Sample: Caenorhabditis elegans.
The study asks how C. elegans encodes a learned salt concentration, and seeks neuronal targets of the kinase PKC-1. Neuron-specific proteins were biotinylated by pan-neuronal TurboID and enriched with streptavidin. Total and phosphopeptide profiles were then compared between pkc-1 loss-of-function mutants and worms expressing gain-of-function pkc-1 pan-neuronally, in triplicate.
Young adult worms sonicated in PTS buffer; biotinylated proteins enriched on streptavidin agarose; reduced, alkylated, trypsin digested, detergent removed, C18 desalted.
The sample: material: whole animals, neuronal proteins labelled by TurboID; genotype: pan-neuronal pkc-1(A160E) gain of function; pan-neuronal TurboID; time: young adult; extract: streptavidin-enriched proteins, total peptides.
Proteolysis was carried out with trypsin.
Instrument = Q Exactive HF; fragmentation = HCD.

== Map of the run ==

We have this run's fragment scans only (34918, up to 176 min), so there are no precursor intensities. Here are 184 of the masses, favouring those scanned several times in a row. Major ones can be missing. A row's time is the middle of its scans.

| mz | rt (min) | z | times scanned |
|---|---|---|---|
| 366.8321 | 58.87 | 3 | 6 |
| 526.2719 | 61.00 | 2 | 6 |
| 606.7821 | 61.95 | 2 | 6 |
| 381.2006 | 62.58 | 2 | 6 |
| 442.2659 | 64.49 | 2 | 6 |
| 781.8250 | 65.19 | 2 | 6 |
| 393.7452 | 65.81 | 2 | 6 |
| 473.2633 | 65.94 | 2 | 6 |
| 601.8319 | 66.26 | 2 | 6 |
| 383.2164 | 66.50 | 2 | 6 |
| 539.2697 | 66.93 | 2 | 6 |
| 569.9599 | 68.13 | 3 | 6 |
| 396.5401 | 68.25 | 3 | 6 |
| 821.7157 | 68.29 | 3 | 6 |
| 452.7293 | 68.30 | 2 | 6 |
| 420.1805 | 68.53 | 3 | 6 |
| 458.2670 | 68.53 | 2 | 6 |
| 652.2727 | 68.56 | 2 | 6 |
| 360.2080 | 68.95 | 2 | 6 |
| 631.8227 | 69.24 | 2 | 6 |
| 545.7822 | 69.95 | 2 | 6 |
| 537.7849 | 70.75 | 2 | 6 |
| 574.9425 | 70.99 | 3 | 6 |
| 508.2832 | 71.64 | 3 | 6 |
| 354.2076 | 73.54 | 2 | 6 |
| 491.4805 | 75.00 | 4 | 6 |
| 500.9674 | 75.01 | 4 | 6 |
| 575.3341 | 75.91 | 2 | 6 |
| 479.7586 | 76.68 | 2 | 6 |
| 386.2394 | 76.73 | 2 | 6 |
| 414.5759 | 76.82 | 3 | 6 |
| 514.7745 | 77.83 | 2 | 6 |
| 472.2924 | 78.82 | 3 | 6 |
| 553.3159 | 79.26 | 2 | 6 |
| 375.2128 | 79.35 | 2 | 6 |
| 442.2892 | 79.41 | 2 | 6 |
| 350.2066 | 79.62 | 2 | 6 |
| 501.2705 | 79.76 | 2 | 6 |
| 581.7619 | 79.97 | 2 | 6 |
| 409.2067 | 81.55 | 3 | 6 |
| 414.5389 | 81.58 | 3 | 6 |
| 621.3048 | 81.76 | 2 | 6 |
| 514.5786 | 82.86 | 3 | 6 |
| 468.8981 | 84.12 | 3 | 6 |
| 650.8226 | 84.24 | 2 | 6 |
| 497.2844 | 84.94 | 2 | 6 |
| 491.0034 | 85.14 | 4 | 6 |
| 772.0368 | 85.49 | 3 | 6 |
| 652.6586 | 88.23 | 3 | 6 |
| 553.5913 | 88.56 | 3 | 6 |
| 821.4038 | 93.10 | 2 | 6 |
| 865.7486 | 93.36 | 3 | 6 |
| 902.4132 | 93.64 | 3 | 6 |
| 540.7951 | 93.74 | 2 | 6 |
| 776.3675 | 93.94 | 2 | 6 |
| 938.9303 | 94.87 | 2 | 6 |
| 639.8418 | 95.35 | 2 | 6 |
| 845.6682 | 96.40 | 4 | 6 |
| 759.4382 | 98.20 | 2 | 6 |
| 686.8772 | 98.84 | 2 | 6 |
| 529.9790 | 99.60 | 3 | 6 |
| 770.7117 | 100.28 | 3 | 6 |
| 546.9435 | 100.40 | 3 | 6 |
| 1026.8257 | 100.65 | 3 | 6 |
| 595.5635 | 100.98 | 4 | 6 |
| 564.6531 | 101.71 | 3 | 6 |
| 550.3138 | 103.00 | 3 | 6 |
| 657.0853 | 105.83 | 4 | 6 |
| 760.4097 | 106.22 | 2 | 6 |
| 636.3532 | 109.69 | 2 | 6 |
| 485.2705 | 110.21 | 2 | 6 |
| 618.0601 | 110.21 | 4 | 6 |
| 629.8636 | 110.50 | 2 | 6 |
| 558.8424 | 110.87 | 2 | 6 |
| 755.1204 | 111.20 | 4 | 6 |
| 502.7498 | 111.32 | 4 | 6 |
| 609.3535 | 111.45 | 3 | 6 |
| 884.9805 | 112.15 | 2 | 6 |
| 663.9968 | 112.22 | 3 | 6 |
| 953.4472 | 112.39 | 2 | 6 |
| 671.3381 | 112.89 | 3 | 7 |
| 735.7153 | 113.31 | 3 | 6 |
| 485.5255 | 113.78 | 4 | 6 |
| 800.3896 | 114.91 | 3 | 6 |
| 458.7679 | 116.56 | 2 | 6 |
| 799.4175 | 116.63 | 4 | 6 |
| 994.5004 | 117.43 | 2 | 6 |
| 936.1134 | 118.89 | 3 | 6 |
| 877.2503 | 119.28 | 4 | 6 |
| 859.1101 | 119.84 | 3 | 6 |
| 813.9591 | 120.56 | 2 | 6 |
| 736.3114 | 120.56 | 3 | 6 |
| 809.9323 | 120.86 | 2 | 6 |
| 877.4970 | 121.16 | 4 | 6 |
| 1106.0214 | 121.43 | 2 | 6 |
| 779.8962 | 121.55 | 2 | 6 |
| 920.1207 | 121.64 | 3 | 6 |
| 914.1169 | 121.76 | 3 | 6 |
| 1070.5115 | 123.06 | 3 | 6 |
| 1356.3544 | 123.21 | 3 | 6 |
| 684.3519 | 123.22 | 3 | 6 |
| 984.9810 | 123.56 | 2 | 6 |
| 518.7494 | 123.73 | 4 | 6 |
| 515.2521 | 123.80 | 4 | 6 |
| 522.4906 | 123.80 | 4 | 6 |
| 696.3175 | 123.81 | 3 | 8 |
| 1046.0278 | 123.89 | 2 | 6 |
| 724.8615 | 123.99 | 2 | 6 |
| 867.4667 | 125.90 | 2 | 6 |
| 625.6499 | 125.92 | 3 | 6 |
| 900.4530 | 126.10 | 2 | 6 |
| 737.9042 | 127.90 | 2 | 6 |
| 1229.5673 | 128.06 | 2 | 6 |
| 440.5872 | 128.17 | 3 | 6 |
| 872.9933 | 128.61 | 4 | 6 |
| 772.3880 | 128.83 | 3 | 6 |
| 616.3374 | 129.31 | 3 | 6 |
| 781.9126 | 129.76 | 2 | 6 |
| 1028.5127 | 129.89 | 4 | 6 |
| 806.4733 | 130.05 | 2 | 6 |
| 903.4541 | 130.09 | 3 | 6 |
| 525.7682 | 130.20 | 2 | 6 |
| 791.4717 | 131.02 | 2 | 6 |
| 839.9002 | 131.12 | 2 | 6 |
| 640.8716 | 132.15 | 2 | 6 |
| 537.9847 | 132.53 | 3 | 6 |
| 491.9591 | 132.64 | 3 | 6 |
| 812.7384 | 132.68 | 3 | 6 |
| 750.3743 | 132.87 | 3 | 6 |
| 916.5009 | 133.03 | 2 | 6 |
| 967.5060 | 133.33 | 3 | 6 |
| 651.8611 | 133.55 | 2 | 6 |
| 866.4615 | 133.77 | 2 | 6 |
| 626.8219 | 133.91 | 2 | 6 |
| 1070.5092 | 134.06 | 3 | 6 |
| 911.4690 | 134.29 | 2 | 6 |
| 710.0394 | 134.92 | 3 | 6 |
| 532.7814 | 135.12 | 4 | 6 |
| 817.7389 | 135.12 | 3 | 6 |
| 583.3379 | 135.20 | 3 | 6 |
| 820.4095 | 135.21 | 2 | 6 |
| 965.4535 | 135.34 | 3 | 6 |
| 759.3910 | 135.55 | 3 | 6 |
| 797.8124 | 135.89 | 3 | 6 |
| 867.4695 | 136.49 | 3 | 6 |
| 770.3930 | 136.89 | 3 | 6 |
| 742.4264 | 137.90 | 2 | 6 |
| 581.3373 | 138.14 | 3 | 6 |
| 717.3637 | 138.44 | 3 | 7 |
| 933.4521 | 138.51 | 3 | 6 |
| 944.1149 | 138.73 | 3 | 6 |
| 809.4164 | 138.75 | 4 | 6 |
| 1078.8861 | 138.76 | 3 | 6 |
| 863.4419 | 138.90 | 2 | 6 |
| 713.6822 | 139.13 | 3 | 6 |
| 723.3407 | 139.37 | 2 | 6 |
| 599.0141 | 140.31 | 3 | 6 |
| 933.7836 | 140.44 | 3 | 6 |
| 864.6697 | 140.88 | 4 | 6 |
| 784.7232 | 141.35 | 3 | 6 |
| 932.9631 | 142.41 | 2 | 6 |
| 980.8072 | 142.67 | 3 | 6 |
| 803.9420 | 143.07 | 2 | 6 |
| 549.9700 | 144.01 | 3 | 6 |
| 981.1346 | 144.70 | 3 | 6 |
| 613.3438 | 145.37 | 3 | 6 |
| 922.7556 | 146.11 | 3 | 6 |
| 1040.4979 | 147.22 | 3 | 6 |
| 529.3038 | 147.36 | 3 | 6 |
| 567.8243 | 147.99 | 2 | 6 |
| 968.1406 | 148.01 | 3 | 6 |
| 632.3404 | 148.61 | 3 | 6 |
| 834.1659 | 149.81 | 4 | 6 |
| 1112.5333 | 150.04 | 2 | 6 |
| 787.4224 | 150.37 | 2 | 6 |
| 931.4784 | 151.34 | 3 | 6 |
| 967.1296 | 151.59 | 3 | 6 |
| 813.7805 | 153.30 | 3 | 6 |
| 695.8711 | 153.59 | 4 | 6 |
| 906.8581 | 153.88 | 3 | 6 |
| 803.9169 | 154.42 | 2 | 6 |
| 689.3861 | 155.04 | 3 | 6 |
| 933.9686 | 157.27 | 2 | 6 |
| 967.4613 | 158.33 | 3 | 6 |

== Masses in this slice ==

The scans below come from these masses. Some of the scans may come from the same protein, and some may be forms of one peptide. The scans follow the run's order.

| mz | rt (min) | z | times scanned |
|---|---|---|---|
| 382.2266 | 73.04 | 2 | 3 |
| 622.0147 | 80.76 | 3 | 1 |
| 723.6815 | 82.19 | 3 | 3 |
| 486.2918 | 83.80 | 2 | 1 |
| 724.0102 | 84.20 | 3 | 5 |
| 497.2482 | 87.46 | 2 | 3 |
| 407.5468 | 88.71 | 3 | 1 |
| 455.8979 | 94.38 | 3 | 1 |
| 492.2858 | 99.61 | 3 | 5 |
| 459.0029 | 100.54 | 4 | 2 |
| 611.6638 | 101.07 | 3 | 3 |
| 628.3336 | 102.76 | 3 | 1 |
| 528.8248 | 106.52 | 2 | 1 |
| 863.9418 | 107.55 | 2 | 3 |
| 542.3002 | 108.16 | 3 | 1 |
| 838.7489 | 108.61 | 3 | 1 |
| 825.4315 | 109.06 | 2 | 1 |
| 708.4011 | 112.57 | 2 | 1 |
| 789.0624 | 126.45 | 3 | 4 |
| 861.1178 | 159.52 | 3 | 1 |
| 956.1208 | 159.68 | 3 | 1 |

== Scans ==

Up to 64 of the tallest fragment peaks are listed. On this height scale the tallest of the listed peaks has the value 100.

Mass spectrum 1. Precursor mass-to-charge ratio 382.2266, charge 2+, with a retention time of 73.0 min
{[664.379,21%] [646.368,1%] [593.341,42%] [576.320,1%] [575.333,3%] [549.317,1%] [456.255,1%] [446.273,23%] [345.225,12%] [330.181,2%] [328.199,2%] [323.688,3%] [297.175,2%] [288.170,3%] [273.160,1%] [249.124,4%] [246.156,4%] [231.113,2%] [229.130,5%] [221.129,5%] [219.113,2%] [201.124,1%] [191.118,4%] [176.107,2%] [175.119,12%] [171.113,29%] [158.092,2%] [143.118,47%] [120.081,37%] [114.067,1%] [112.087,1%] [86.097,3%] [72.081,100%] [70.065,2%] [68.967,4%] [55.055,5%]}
Peptide call: VAFTVAR 99%
From: Large ribosomal subunit protein uL3 (rpl-3, P50880)
Fragment matches: 72.081 = immonium V, 143.118 = a(2), 593.341 = y(5), 120.081 = immonium F, 171.113 = b(2), 446.273 = y(4), 664.379 = y(6), 345.225 = y(3), 175.119 = y(1), 221.129 = int FT-CO, 229.130 = y(2)-NH3, 246.156 = y(2), 249.124 = int FT, 191.118 = int AF-CO, 575.333 = y(5)-H2O, 288.170 = y(5)-H2O(2+), 323.688 = y(6)-H2O(2+), 328.199 = y(3)-NH3, 297.175 = y(5)(2+), 231.113 = int FT-H2O, 158.092 = y(1)-NH3, 219.113 = int AF, 576.320 = y(5)-NH3, 646.368 = y(6)-H2O, 201.124 = int TV, 112.087 = immonium R-NH3

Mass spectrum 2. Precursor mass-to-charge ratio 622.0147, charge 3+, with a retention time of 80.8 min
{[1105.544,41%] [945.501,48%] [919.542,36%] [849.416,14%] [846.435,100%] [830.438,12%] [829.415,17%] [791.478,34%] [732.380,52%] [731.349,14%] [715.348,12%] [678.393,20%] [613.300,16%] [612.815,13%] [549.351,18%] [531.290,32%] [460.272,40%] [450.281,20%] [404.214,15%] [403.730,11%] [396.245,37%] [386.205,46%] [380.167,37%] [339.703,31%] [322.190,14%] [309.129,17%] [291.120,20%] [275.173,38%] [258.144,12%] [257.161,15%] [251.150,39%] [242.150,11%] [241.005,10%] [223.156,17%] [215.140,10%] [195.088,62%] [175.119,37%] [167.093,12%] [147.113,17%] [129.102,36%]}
Peptide call: KAHLVEIQVNGGTIEQK 99%
From: Large ribosomal subunit protein uL3 (rpl-3, P50880)
Fragment matches: 846.435 = y(8), 732.380 = y(7), 945.501 = y(9), 386.205 = y(3)-H2O, 460.272 = b(8)(2+), 251.150 = int HL, 275.173 = y(2), 396.245 = b(7)(2+), 919.542 = b(8), 129.102 = y(1)-H2O, 791.478 = b(7), 339.703 = b(6)(2+), 678.393 = b(6), 450.281 = b(4), 549.351 = b(5), 147.113 = y(1), 829.415 = y(8)-NH3, 223.156 = int HL-CO, 257.161 = y(2)-H2O, 404.214 = y(3), 322.190 = int AHL, 258.144 = y(2)-NH3, 242.150 = int IQ, 215.140 = int TI

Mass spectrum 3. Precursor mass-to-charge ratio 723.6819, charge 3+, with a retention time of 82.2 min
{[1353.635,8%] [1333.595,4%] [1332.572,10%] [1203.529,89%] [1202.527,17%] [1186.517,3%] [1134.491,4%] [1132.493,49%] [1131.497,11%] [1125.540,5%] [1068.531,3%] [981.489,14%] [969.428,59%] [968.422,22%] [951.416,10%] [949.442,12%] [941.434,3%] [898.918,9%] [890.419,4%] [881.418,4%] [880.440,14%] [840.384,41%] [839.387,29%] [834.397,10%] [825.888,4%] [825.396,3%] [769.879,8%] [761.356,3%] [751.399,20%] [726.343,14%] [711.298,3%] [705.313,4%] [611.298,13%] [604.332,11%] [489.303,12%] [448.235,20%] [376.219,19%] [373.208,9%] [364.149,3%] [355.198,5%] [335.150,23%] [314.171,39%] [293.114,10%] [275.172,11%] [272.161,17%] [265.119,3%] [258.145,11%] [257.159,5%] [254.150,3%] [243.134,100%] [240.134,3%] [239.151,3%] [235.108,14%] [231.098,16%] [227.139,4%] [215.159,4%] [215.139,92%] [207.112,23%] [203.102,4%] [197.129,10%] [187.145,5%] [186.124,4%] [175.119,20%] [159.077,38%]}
Peptide call: SALTEEGKNNGSTEFDLTQK 99%
From: Large ribosomal subunit protein uL3 (rpl-3, P50880)
Fragment matches: 159.077 = b(2), 751.399 = y(6), 376.219 = y(3), 272.161 = b(3), 880.440 = y(7), 981.489 = y(8), 949.442 = y(17)(2+), 489.303 = y(4), 604.332 = y(5), 258.145 = y(2)-NH3, 275.172 = y(2), 834.397 = y(15)(2+), 373.208 = b(4), 898.918 = y(16)(2+), 769.879 = y(14)(2+), 1353.635 = y(12), 257.159 = y(2)-H2O, 355.198 = b(4)-H2O, 1125.540 = y(10), 825.888 = y(15)-NH3(2+), 1068.531 = y(9), 825.396 = y(15)-H2O(2+), 254.150 = b(3)-H2O, 761.356 = y(14)-NH3(2+)

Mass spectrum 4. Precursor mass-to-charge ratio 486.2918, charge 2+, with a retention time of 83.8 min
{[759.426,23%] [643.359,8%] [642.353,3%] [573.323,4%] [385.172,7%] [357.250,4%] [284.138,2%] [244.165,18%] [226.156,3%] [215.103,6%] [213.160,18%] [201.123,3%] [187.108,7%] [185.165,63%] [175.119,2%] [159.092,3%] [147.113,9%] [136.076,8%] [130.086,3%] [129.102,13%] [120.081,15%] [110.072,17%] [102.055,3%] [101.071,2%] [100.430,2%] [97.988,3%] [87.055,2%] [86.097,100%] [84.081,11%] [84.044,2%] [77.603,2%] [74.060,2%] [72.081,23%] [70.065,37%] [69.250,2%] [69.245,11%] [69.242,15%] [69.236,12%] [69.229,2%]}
Peptide call: LVSVSELPK 99%
From: U5 small nuclear ribonucleoprotein 200 kDa helicase (snrp-200, Q9U2G0)
Fragment matches: 86.097 = immonium L/I, 185.165 = a(2), 70.065 = immonium P, 759.426 = y(7), 72.081 = immonium V, 213.160 = b(2), 244.165 = y(2), 129.102 = y(1)-H2O, 84.081 = immonium K-NH3, 147.113 = y(1), 187.108 = int VS, 573.323 = y(5), 357.250 = y(3), 102.055 = immonium E, 130.086 = y(1)-NH3, 226.156 = y(2)-H2O, 84.044 = immonium E-H2O

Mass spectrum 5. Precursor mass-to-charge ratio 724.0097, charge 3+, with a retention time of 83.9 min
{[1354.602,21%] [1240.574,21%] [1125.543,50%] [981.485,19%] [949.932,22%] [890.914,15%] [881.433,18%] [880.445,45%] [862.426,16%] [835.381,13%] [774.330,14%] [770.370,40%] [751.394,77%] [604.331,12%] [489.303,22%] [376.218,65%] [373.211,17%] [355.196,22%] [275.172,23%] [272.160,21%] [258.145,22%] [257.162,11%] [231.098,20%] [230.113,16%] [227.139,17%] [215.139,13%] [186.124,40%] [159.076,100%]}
Against scan 3, the neutral mass is about 0.98 Da heavier. Shared peaks include scan 3's y(2), y(3), y(4), y(5), y(6), y(7), y(8) and y(10). Shifted by that mass, divided by the ion's charge: scan 3's y(12) to 1354.602, y(14)(2+) to 770.370, y(17)(2+) to 949.932.
Peptide call: SALTEEGKNN(deam)GSTEFDLTQK 95%
From: Large ribosomal subunit protein uL3 (rpl-3, P50880)
Fragment matches: 159.076 = b(2), 751.394 = y(6), 376.218 = y(3), 1125.543 = y(10), 880.445 = y(7), 770.370 = y(14)(2+), 186.124 = int GK, 275.172 = y(2), 258.145 = y(2)-NH3, 489.303 = y(4), 355.196 = b(4)-H2O, 949.932 = y(17)(2+), 1354.602 = y(12), 1240.574 = y(11), 272.160 = b(3), 231.098 = int TE, 981.485 = y(8), 373.211 = b(4), 230.113 = int TQ, 862.426 = y(7)-H2O, 215.139 = int LT, 604.331 = y(5), 257.162 = y(2)-H2O

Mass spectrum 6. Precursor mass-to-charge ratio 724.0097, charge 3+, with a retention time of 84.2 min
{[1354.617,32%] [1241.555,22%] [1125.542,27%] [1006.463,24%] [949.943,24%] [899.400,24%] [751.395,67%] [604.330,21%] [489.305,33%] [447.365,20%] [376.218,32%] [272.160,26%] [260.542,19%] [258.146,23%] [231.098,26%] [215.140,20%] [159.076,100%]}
Same precursor as scan 5 and at about the same time. The peaks in common include that scan's b(3), y(3), y(4), y(5), y(6), y(10), y(12) and y(17)(2+).
Peptide call: SALTEEGKNN(deam)GSTEFDLTQK 80%; SALTEEGKN(deam)NGSTEFDLTQK 10%
Positional isomers that this scan does not fully resolve.
From: Large ribosomal subunit protein uL3 (rpl-3, P50880)
Fragment matches (first sequence): 159.076 = b(2), 751.395 = y(6), 489.305 = y(4), 376.218 = y(3), 1354.617 = y(12), 1125.542 = y(10), 231.098 = int TE, 272.160 = b(3), 949.943 = y(17)(2+), 899.400 = y(16)(2+), 1006.463 = y(18)(2+), 258.146 = y(2)-NH3, 604.330 = y(5), 215.140 = int LT

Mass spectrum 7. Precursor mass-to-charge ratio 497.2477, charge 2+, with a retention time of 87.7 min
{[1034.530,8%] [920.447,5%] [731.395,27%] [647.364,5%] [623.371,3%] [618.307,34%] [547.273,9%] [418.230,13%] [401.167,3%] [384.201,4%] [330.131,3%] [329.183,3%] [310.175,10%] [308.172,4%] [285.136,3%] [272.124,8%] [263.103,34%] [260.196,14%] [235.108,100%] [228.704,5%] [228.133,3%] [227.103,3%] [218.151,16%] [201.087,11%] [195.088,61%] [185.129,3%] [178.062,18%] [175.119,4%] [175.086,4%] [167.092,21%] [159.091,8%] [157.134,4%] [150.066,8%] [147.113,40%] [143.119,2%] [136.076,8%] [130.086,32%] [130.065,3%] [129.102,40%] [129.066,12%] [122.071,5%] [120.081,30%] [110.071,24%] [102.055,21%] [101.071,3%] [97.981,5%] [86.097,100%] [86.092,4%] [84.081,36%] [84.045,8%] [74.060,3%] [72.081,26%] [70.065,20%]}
Peptide call: DFLAEAEAK 99%
From: Large ribosomal subunit protein uL3 (rpl-3, P50880)
Fragment matches: 235.108 = a(2), 86.097 = immonium L/I, 147.113 = y(1), 129.102 = y(1)-H2O, 84.081 = immonium K-NH3, 618.307 = y(6), 263.103 = b(2), 130.086 = y(1)-NH3, 120.081 = immonium F, 731.395 = y(7), 102.055 = immonium E, 218.151 = y(2), 418.230 = y(4), 201.087 = int AE, 547.273 = y(5), 84.045 = immonium E-H2O, 272.124 = int AEA, 157.134 = int LA-CO, 185.129 = int LA, 329.183 = y(3)-H2O, 330.131 = int EAE, 401.167 = int AEAE

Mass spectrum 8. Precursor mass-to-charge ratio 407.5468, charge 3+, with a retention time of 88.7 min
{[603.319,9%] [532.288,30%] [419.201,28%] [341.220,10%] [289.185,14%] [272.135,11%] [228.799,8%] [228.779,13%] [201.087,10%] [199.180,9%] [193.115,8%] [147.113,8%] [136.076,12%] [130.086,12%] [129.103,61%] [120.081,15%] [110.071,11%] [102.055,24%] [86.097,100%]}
Peptide call: RDFLAEAEAKA 99%
From: Large ribosomal subunit protein uL3 (rpl-3, P50880)
Fragment matches: 86.097 = immonium L/I, 532.288 = b(4), 419.201 = b(3), 102.055 = immonium E, 120.081 = immonium F, 289.185 = y(3), 272.135 = b(2), 201.087 = int AE, 603.319 = b(5)

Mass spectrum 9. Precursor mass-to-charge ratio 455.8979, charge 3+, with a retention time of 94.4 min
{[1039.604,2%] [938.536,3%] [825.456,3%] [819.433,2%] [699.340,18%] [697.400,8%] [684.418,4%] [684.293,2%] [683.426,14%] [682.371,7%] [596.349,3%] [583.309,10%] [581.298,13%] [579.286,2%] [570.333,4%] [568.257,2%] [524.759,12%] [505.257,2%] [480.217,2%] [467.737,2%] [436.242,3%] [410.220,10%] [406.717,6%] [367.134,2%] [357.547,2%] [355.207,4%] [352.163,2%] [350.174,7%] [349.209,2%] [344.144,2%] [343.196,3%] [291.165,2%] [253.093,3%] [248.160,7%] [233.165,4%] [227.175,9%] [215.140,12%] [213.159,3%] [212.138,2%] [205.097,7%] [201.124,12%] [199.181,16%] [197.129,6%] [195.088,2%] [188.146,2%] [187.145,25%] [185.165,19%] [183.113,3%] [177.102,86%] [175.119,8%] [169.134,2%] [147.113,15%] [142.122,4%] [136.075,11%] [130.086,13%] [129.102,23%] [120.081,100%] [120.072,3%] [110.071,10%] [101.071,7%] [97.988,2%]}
Peptide call: GFLNDHVFSTTK 99%
From: Ubiquitin carboxyl-terminal hydrolase (usp-4, V6CJY2)
Fragment matches: 120.081 = immonium F, 177.102 = a(2), 129.102 = y(1)-H2O, 147.113 = y(1), 130.086 = y(1)-NH3, 581.298 = y(10)(2+), 524.759 = y(9)(2+), 110.071 = immonium H, 583.309 = y(5), 410.220 = y(7)(2+), 205.097 = b(2), 350.174 = y(9)(3+), 248.160 = y(2), 682.371 = y(6), 436.242 = y(4), 253.093 = int DH, 352.163 = int DHV, 467.737 = y(8)(2+), 367.134 = int NDH, 480.217 = int LNDH, 819.433 = y(7), 349.209 = y(3)

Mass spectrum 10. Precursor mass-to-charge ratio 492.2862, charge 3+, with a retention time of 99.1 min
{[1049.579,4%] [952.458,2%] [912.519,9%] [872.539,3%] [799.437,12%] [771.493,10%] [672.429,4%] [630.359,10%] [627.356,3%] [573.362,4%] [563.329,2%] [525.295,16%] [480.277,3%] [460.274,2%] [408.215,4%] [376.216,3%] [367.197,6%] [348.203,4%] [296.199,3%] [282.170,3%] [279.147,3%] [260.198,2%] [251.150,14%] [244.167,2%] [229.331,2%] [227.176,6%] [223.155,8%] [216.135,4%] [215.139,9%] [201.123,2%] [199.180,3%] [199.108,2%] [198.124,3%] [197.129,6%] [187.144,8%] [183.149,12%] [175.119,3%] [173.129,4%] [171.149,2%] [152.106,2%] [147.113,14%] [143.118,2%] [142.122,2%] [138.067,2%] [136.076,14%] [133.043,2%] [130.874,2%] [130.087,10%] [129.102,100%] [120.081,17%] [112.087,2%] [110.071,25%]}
Peptide call: SKPIHLTAFLGYK 99%
From: Large ribosomal subunit protein uL3 (rpl-3, P50880)
Fragment matches: 129.102 = y(1)-H2O, 110.071 = immonium H, 120.081 = immonium F, 525.295 = y(9)(2+), 147.113 = y(1), 136.076 = immonium Y, 799.437 = y(7), 130.087 = y(1)-NH3, 630.359 = y(11)(2+), 912.519 = y(8), 367.197 = y(3), 216.135 = b(2), 348.203 = int PIH, 1049.579 = y(9), 198.124 = b(2)-H2O, 282.170 = b(5)(2+), 627.356 = y(5), 480.277 = y(4), 563.329 = b(5), 199.108 = b(2)-NH3

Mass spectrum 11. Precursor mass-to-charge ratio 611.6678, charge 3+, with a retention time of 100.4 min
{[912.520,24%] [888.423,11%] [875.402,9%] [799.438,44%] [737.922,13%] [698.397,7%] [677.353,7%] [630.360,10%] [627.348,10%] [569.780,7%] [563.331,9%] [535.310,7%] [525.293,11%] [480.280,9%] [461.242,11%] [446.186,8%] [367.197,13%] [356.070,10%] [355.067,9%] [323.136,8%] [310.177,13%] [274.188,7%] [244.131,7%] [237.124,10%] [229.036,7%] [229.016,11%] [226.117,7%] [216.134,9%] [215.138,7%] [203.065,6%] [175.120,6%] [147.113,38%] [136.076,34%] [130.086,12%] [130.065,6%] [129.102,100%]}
Compared with scan 10, the neutral mass is about 358.14 Da heavier. The peaks in common include that scan's y(1), y(3), y(4), y(5), y(7), y(8), y(9)(2+) and y(11)(2+). Moved by the same mass, divided by the ion's charge: scan 10's b(5)(2+) to 461.242 (b(8)(2+) here).
Peptide call: DDKSKPIHLTAFLGYK 99%
From: Large ribosomal subunit protein uL3 (rpl-3, P50880)
Fragment matches: 129.102 = y(1)-H2O, 799.438 = y(7), 147.113 = y(1), 136.076 = immonium Y, 912.520 = y(8), 367.197 = y(3), 737.922 = y(13)(2+), 310.177 = y(2), 130.086 = y(1)-NH3, 525.293 = y(9)(2+), 461.242 = b(8)(2+), 630.360 = y(11)(2+), 627.348 = y(5), 216.134 = int KS, 480.280 = y(4), 446.186 = b(4), 698.397 = y(6), 677.353 = b(12)(2+), 244.131 = int DK, 215.138 = int LT, 203.065 = a(2)

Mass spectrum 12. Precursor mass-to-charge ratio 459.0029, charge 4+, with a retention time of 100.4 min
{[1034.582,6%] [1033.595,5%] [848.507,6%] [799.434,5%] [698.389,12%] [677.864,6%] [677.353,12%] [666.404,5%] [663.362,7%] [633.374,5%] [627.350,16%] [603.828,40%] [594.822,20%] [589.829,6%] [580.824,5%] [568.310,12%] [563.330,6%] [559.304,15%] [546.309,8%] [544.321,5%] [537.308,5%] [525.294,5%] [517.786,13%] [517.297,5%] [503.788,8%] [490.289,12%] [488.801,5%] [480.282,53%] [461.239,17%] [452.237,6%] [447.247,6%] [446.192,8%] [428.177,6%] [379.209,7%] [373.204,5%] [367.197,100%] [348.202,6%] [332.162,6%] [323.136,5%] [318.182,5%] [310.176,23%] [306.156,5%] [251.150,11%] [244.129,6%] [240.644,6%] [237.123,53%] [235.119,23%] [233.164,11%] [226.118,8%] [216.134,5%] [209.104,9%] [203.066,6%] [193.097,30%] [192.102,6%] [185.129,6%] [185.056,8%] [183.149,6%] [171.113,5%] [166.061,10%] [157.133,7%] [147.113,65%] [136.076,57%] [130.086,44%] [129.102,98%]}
The same neutral mass as scan 11, in a different charge state and at about the same time. Recurring here: that scan's y(1), y(2), y(3), y(4), y(5), y(6), y(7) and y(9)(2+).
Peptide call: DDKSKPIHLTAFLGYK 99%
From: Large ribosomal subunit protein uL3 (rpl-3, P50880)
Fragment matches: 367.197 = y(3), 129.102 = y(1)-H2O, 147.113 = y(1), 136.076 = immonium Y, 480.282 = y(4), 130.086 = y(1)-NH3, 603.828 = b(11)(2+), 310.176 = y(2), 594.822 = b(11)-H2O(2+), 461.239 = b(8)(2+), 627.350 = y(5), 559.304 = b(10)-H2O(2+), 517.786 = b(9)(2+), 568.310 = b(10)(2+), 698.389 = y(6), 251.150 = int IH, 446.192 = b(4), 379.209 = b(10)(3+), 348.202 = int PIH, 428.177 = b(4)-H2O, 452.237 = b(8)-H2O(2+), 240.644 = y(4)(2+), 203.066 = a(2), 244.129 = int DK, 192.102 = b(5)(3+), 799.434 = y(7), 318.182 = int FLG, 216.134 = int KS, 633.374 = int PIHLTA, 171.113 = int LG, 525.294 = y(9)(2+)

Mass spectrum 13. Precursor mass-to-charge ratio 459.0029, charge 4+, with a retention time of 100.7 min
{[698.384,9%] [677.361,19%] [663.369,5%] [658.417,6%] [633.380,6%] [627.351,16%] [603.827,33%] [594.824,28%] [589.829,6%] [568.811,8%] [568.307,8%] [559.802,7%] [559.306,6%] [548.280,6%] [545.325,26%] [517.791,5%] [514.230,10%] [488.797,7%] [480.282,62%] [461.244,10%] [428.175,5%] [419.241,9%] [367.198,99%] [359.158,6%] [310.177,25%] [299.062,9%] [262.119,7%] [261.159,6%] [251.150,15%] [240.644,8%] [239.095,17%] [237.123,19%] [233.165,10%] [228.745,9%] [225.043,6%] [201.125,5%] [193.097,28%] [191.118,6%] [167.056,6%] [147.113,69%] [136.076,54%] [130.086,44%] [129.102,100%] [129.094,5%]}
The same precursor as scan 12 and at about the same time. Recurring here: that scan's b(11)(2+), y(1), y(2), y(3), y(4), y(4)(2+), y(5) and y(6).
Peptide call: DDKSKPIHLTAFLGYK 99%
From: Large ribosomal subunit protein uL3 (rpl-3, P50880)
Fragment matches: 129.102 = y(1)-H2O, 367.198 = y(3), 147.113 = y(1), 480.282 = y(4), 136.076 = immonium Y, 130.086 = y(1)-NH3, 603.827 = b(11)(2+), 594.824 = b(11)-H2O(2+), 310.177 = y(2), 677.361 = b(12)(2+), 627.351 = y(5), 251.150 = int IH, 233.165 = int FL-CO, 461.244 = b(8)(2+), 698.384 = y(6), 568.811 = b(10)(2+) isotope, 568.307 = b(10)(2+), 240.644 = y(4)(2+), 559.802 = b(10)-NH3(2+), 261.159 = int FL, 559.306 = b(10)-H2O(2+), 359.158 = b(3), 428.175 = b(4)-H2O, 517.791 = b(9)(2+)

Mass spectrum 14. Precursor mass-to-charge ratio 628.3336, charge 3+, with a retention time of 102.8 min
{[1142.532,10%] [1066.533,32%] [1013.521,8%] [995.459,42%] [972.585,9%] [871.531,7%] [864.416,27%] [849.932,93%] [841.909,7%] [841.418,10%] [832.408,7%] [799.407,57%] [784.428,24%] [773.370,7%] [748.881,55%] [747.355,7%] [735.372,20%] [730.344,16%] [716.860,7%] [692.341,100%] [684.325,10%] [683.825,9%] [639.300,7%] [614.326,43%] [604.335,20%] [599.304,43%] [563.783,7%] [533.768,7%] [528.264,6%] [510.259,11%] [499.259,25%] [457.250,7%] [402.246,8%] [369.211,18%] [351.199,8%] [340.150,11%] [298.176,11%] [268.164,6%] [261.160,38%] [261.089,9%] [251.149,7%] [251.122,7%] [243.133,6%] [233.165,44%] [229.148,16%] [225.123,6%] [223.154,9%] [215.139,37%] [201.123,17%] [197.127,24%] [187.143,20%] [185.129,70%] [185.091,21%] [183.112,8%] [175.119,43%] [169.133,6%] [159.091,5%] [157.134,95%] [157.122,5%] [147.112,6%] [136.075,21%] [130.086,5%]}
Peptide call: ALTTIWAEHLSEEARR 99%
From: Large ribosomal subunit protein uL3 (rpl-3, P50880)
Fragment matches: 692.341 = y(11)(2+), 157.134 = a(2), 849.932 = y(14)(2+), 185.129 = b(2), 799.407 = y(13)(2+), 748.881 = y(12)(2+), 175.119 = y(1), 599.304 = y(10)(2+), 215.139 = int LT, 499.259 = y(8)(2+), 197.127 = int LT-H2O, 187.143 = int LT-CO, 369.211 = b(4)-H2O, 201.123 = int LS, 730.344 = y(6)-NH3, 841.418 = y(14)-NH3(2+), 684.325 = y(11)-NH3(2+) isotope, 223.154 = int HL-CO, 683.825 = y(11)-NH3(2+), 183.112 = int LS-H2O, 563.783 = y(9)(2+), 251.149 = int HL, 268.164 = b(3)-H2O, 159.091 = immonium W
Looks chimeric with: EIDIGIPDAVGR (2+), giving 243.133 = b(2), 402.246 = y(4), 528.264 = b(5), 614.326 = y(6), 784.428 = y(8)

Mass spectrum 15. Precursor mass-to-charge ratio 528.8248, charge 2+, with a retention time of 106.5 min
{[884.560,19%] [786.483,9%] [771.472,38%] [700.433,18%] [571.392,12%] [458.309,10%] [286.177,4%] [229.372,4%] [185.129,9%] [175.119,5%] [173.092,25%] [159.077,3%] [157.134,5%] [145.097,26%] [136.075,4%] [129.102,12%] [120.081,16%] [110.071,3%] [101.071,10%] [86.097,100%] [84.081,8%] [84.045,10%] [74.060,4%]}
Peptide call: TAIAELAVLR 99%
From: U5 small nuclear ribonucleoprotein 200 kDa helicase (snrp-200, Q9U2G0)
Fragment matches: 86.097 = immonium L/I, 771.472 = y(7), 145.097 = a(2), 173.092 = b(2), 884.560 = y(8), 700.433 = y(6), 571.392 = y(5), 458.309 = y(4), 84.045 = immonium E-H2O, 185.129 = int AI, 157.134 = int AI-CO, 175.119 = y(1), 74.060 = a(1), 286.177 = b(3)

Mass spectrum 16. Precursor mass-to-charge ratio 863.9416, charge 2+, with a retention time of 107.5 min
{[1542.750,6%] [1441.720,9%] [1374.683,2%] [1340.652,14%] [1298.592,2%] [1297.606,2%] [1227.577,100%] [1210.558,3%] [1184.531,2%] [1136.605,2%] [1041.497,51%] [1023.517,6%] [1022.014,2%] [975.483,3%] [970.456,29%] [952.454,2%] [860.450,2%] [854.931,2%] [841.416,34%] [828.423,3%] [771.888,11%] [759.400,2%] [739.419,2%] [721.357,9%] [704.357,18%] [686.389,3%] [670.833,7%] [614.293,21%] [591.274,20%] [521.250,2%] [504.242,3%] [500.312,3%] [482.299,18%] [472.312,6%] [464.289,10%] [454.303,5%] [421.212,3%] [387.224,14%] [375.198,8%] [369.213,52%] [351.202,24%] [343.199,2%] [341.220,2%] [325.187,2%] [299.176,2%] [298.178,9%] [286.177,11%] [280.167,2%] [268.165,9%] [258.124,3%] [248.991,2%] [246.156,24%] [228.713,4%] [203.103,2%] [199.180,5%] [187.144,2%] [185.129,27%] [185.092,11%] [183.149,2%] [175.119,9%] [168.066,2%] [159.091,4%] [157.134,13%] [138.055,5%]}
Against scan 14, this peptide measures about 156.11 Da lighter. Recurring here: scan 14's b(2) and y(1). Shifted by that mass, divided by the ion's charge: scan 14's y(8)(2+) to 421.212 (y(7)(2+) here), y(10)(2+) to 521.250 (y(9)(2+) here), y(11)(2+) to 614.293 (y(10)(2+) here), y(12)(2+) to 670.833 (y(11)(2+) here), y(13)(2+) to 721.357 (y(12)(2+) here).
Peptide call: ALTTIWAEHLSEEAR 99%
From: Large ribosomal subunit protein uL3 (rpl-3, P50880)
Fragment matches: 1227.577 = y(10), 369.213 = b(4)-H2O, 1041.497 = y(9), 841.416 = y(7), 970.456 = y(8), 185.129 = b(2), 246.156 = y(2), 614.293 = y(10)(2+), 591.274 = y(5), 482.299 = b(5)-H2O, 704.357 = y(6), 387.224 = b(4), 1340.652 = y(11), 157.134 = a(2), 771.888 = y(13)(2+), 286.177 = b(3), 185.092 = int TT-H2O, 175.119 = y(1), 1441.720 = y(12), 721.357 = y(12)(2+), 268.165 = b(3)-H2O, 375.198 = y(3), 670.833 = y(11)(2+), 472.312 = a(5), 1542.750 = y(13), 1023.517 = b(9), 159.091 = immonium W, 421.212 = y(7)(2+), 686.389 = b(6), 504.242 = y(4), 258.124 = int WA, 1210.558 = y(10)-NH3, 500.312 = b(5), 828.423 = y(14)(2+), 952.454 = y(8)-H2O, 854.931 = prec-H2O(2+), 1136.605 = b(10), 521.250 = y(9)(2+), 203.103 = int TT, 739.419 = b(7)-H2O

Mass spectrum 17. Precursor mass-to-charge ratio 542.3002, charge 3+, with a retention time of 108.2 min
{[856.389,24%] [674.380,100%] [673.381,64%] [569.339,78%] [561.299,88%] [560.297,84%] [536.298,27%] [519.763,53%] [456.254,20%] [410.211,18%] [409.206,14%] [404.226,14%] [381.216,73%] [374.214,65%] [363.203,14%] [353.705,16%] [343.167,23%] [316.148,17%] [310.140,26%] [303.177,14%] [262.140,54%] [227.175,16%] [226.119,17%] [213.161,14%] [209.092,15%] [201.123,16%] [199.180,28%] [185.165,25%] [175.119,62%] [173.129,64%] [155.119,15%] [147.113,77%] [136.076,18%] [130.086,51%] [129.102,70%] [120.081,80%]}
Peptide call: RADLIHTAC(cam)VLLDK 99%
From: U5 small nuclear ribonucleoprotein 200 kDa helicase (snrp-200, Q9U2G0)
Fragment matches: 560.297 = b(10)-H2O(2+), 569.339 = b(5), 147.113 = y(1), 129.102 = y(1)-H2O, 374.214 = y(6)(2+), 673.381 = b(12)-H2O(2+), 262.140 = y(2), 519.763 = b(9)(2+), 130.086 = y(1)-NH3, 199.180 = int LI-CO, 536.298 = prec-H2O(3+), 185.165 = int VL-CO, 343.167 = b(3), 456.254 = b(4), 353.705 = b(6)(2+), 227.175 = int LI, 404.226 = b(7)(2+), 213.161 = int VL

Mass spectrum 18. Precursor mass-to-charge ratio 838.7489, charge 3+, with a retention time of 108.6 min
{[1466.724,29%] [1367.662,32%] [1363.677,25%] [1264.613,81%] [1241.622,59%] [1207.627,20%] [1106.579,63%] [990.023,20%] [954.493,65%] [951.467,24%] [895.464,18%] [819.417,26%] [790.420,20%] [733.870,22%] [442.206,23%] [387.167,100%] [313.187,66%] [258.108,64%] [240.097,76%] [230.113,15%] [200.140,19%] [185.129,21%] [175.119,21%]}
Peptide call: EQFMATQVIVC(cam)TPEKYDVVTR 90%
From: U5 small nuclear ribonucleoprotein 200 kDa helicase (snrp-200, Q9U2G0)
Fragment matches: 387.167 = b(3)-H2O, 240.097 = b(2)-H2O, 954.493 = y(16)(2+), 258.108 = b(2), 1106.579 = y(9), 1367.662 = y(11), 1466.724 = y(12), 733.870 = y(12)(2+), 175.119 = y(1), 790.420 = y(13)(2+), 990.023 = y(17)(2+), 1207.627 = y(10), 895.464 = y(15)-NH3(2+), 230.113 = a(2)

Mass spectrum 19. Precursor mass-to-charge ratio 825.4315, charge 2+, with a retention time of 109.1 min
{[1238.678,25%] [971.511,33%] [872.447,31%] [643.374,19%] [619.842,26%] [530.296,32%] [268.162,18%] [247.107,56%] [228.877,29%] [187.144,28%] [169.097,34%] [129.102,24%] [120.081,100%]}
Peptide call: YTFPAVVNDLPQTGK 90%
From: Coiled-coil and C2 domain-containing protein 1-like (ccct-1, Q9U2M8)
Fragment matches: 120.081 = immonium F, 247.107 = b(2)-H2O, 169.097 = int PA, 971.511 = y(9), 530.296 = y(5), 872.447 = y(8), 619.842 = y(12)(2+), 1238.678 = y(12), 129.102 = y(1)-H2O, 643.374 = y(6)

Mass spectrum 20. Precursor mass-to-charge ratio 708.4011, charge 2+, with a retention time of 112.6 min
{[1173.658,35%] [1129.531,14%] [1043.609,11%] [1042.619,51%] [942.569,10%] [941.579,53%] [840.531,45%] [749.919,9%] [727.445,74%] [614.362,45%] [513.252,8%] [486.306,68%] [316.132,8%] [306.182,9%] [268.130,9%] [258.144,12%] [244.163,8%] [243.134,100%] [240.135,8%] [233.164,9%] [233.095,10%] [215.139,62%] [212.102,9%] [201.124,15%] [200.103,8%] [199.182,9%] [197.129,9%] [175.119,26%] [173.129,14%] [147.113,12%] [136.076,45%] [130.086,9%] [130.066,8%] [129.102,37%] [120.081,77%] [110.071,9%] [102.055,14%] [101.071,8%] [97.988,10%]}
Peptide call: LEMTTLIQPITR 99%
From: U5 small nuclear ribonucleoprotein 200 kDa helicase (snrp-200, Q9U2G0)
Fragment matches: 243.134 = b(2), 727.445 = y(6), 486.306 = y(4), 215.139 = a(2), 941.579 = y(8), 1042.619 = y(9), 840.531 = y(7), 614.362 = y(5), 1173.658 = y(10), 175.119 = y(1), 102.055 = immonium E, 233.095 = int MT, 101.071 = immonium Q

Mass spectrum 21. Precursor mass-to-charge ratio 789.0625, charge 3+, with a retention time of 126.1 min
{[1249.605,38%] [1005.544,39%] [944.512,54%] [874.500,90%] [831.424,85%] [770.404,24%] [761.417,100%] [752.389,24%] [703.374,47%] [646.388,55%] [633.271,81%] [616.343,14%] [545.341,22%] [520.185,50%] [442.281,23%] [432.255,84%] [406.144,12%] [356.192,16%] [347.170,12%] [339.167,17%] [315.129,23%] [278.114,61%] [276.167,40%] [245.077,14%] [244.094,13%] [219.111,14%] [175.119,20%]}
Peptide call: QVQVDTVFAQDEMIDTIGVTR 99%
From: Large ribosomal subunit protein uL3 (rpl-3, P50880)
Fragment matches: 761.417 = y(7), 874.500 = y(8), 432.255 = y(4), 646.388 = y(6), 276.167 = y(2), 1005.544 = y(9), 1249.605 = y(11), 770.404 = b(7), 752.389 = b(7)-H2O, 315.129 = int AQD, 545.341 = y(5), 175.119 = y(1), 339.167 = b(3)-NH3, 356.192 = b(3), 219.111 = int FA, 245.077 = int DE, 244.094 = int QD, 347.170 = int FAQ

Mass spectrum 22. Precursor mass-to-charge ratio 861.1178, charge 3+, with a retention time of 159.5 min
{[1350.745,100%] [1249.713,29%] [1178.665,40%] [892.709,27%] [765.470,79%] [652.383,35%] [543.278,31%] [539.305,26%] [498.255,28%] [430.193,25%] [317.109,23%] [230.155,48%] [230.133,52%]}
Peptide call: LSDNISC(cam)TVAGITADANILINHLR 90%
From: Proteasome subunit alpha type-4 (pas-3, Q9N599)
Fragment matches: 1350.745 = y(12), 765.470 = y(6), 1178.665 = y(10), 652.383 = y(5), 543.278 = b(5), 1249.713 = y(11), 539.305 = y(4), 430.193 = b(4), 317.109 = int SDN

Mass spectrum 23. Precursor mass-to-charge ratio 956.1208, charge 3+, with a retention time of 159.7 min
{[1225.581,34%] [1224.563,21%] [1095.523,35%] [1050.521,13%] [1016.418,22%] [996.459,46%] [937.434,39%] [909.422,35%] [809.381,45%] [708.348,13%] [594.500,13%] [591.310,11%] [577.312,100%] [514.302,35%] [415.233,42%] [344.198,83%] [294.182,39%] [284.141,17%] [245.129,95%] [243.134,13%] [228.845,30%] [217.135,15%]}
Peptide call: no reliable match

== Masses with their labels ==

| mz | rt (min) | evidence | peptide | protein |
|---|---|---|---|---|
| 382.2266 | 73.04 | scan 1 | VAFTVAR | rpl-3 |
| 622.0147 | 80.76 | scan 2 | KAHLVEIQVNGGTIEQK | rpl-3 |
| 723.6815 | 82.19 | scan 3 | SALTEEGKNNGSTEFDLTQK | rpl-3 |
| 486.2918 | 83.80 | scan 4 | LVSVSELPK | snrp-200 |
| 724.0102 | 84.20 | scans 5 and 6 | SALTEEGKNN(deam)GSTEFDLTQK | rpl-3 |
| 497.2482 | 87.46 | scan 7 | DFLAEAEAK | rpl-3 |
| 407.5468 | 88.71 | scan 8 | RDFLAEAEAKA | rpl-3 |
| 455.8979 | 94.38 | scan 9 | GFLNDHVFSTTK | usp-4 |
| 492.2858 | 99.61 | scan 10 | SKPIHLTAFLGYK | rpl-3 |
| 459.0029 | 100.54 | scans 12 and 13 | DDKSKPIHLTAFLGYK | rpl-3 |
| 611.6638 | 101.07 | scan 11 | DDKSKPIHLTAFLGYK | rpl-3 |
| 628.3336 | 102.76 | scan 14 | ALTTIWAEHLSEEARR | rpl-3 |
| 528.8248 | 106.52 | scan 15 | TAIAELAVLR | snrp-200 |
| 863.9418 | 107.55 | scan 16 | ALTTIWAEHLSEEAR | rpl-3 |
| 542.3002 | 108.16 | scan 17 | RADLIHTAC(cam)VLLDK | snrp-200 |
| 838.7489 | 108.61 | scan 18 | EQFMATQVIVC(cam)TPEKYDVVTR | snrp-200 |
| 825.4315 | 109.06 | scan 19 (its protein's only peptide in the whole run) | YTFPAVVNDLPQTGK | ccct-1 (rests on one peptide) |
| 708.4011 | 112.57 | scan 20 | LEMTTLIQPITR | snrp-200 |
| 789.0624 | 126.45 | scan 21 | QVQVDTVFAQDEMIDTIGVTR | rpl-3 |
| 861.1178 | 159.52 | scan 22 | LSDNISC(cam)TVAGITADANILINHLR | pas-3 |
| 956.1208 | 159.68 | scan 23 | no label | - |

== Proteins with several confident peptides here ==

- Scans 1, 2, 3, 5, 6, 7, 8, 10, 11, 12, 13, 14, 16 and 21: 10 peptides of Large ribosomal subunit protein uL3 (rpl-3, P50880). These scans cover residues 35-50, 101-116, 177-193, 204-224, 262-268, 290-309 and 391-401 of its 401 residues.
- Scans 4, 15, 17, 18 and 20: 5 peptides of U5 small nuclear ribonucleoprotein 200 kDa helicase (snrp-200, Q9U2G0). These scans cover residues 455-463, 572-592, 946-959, 1177-1188 and 1351-1360 of its 2145 residues.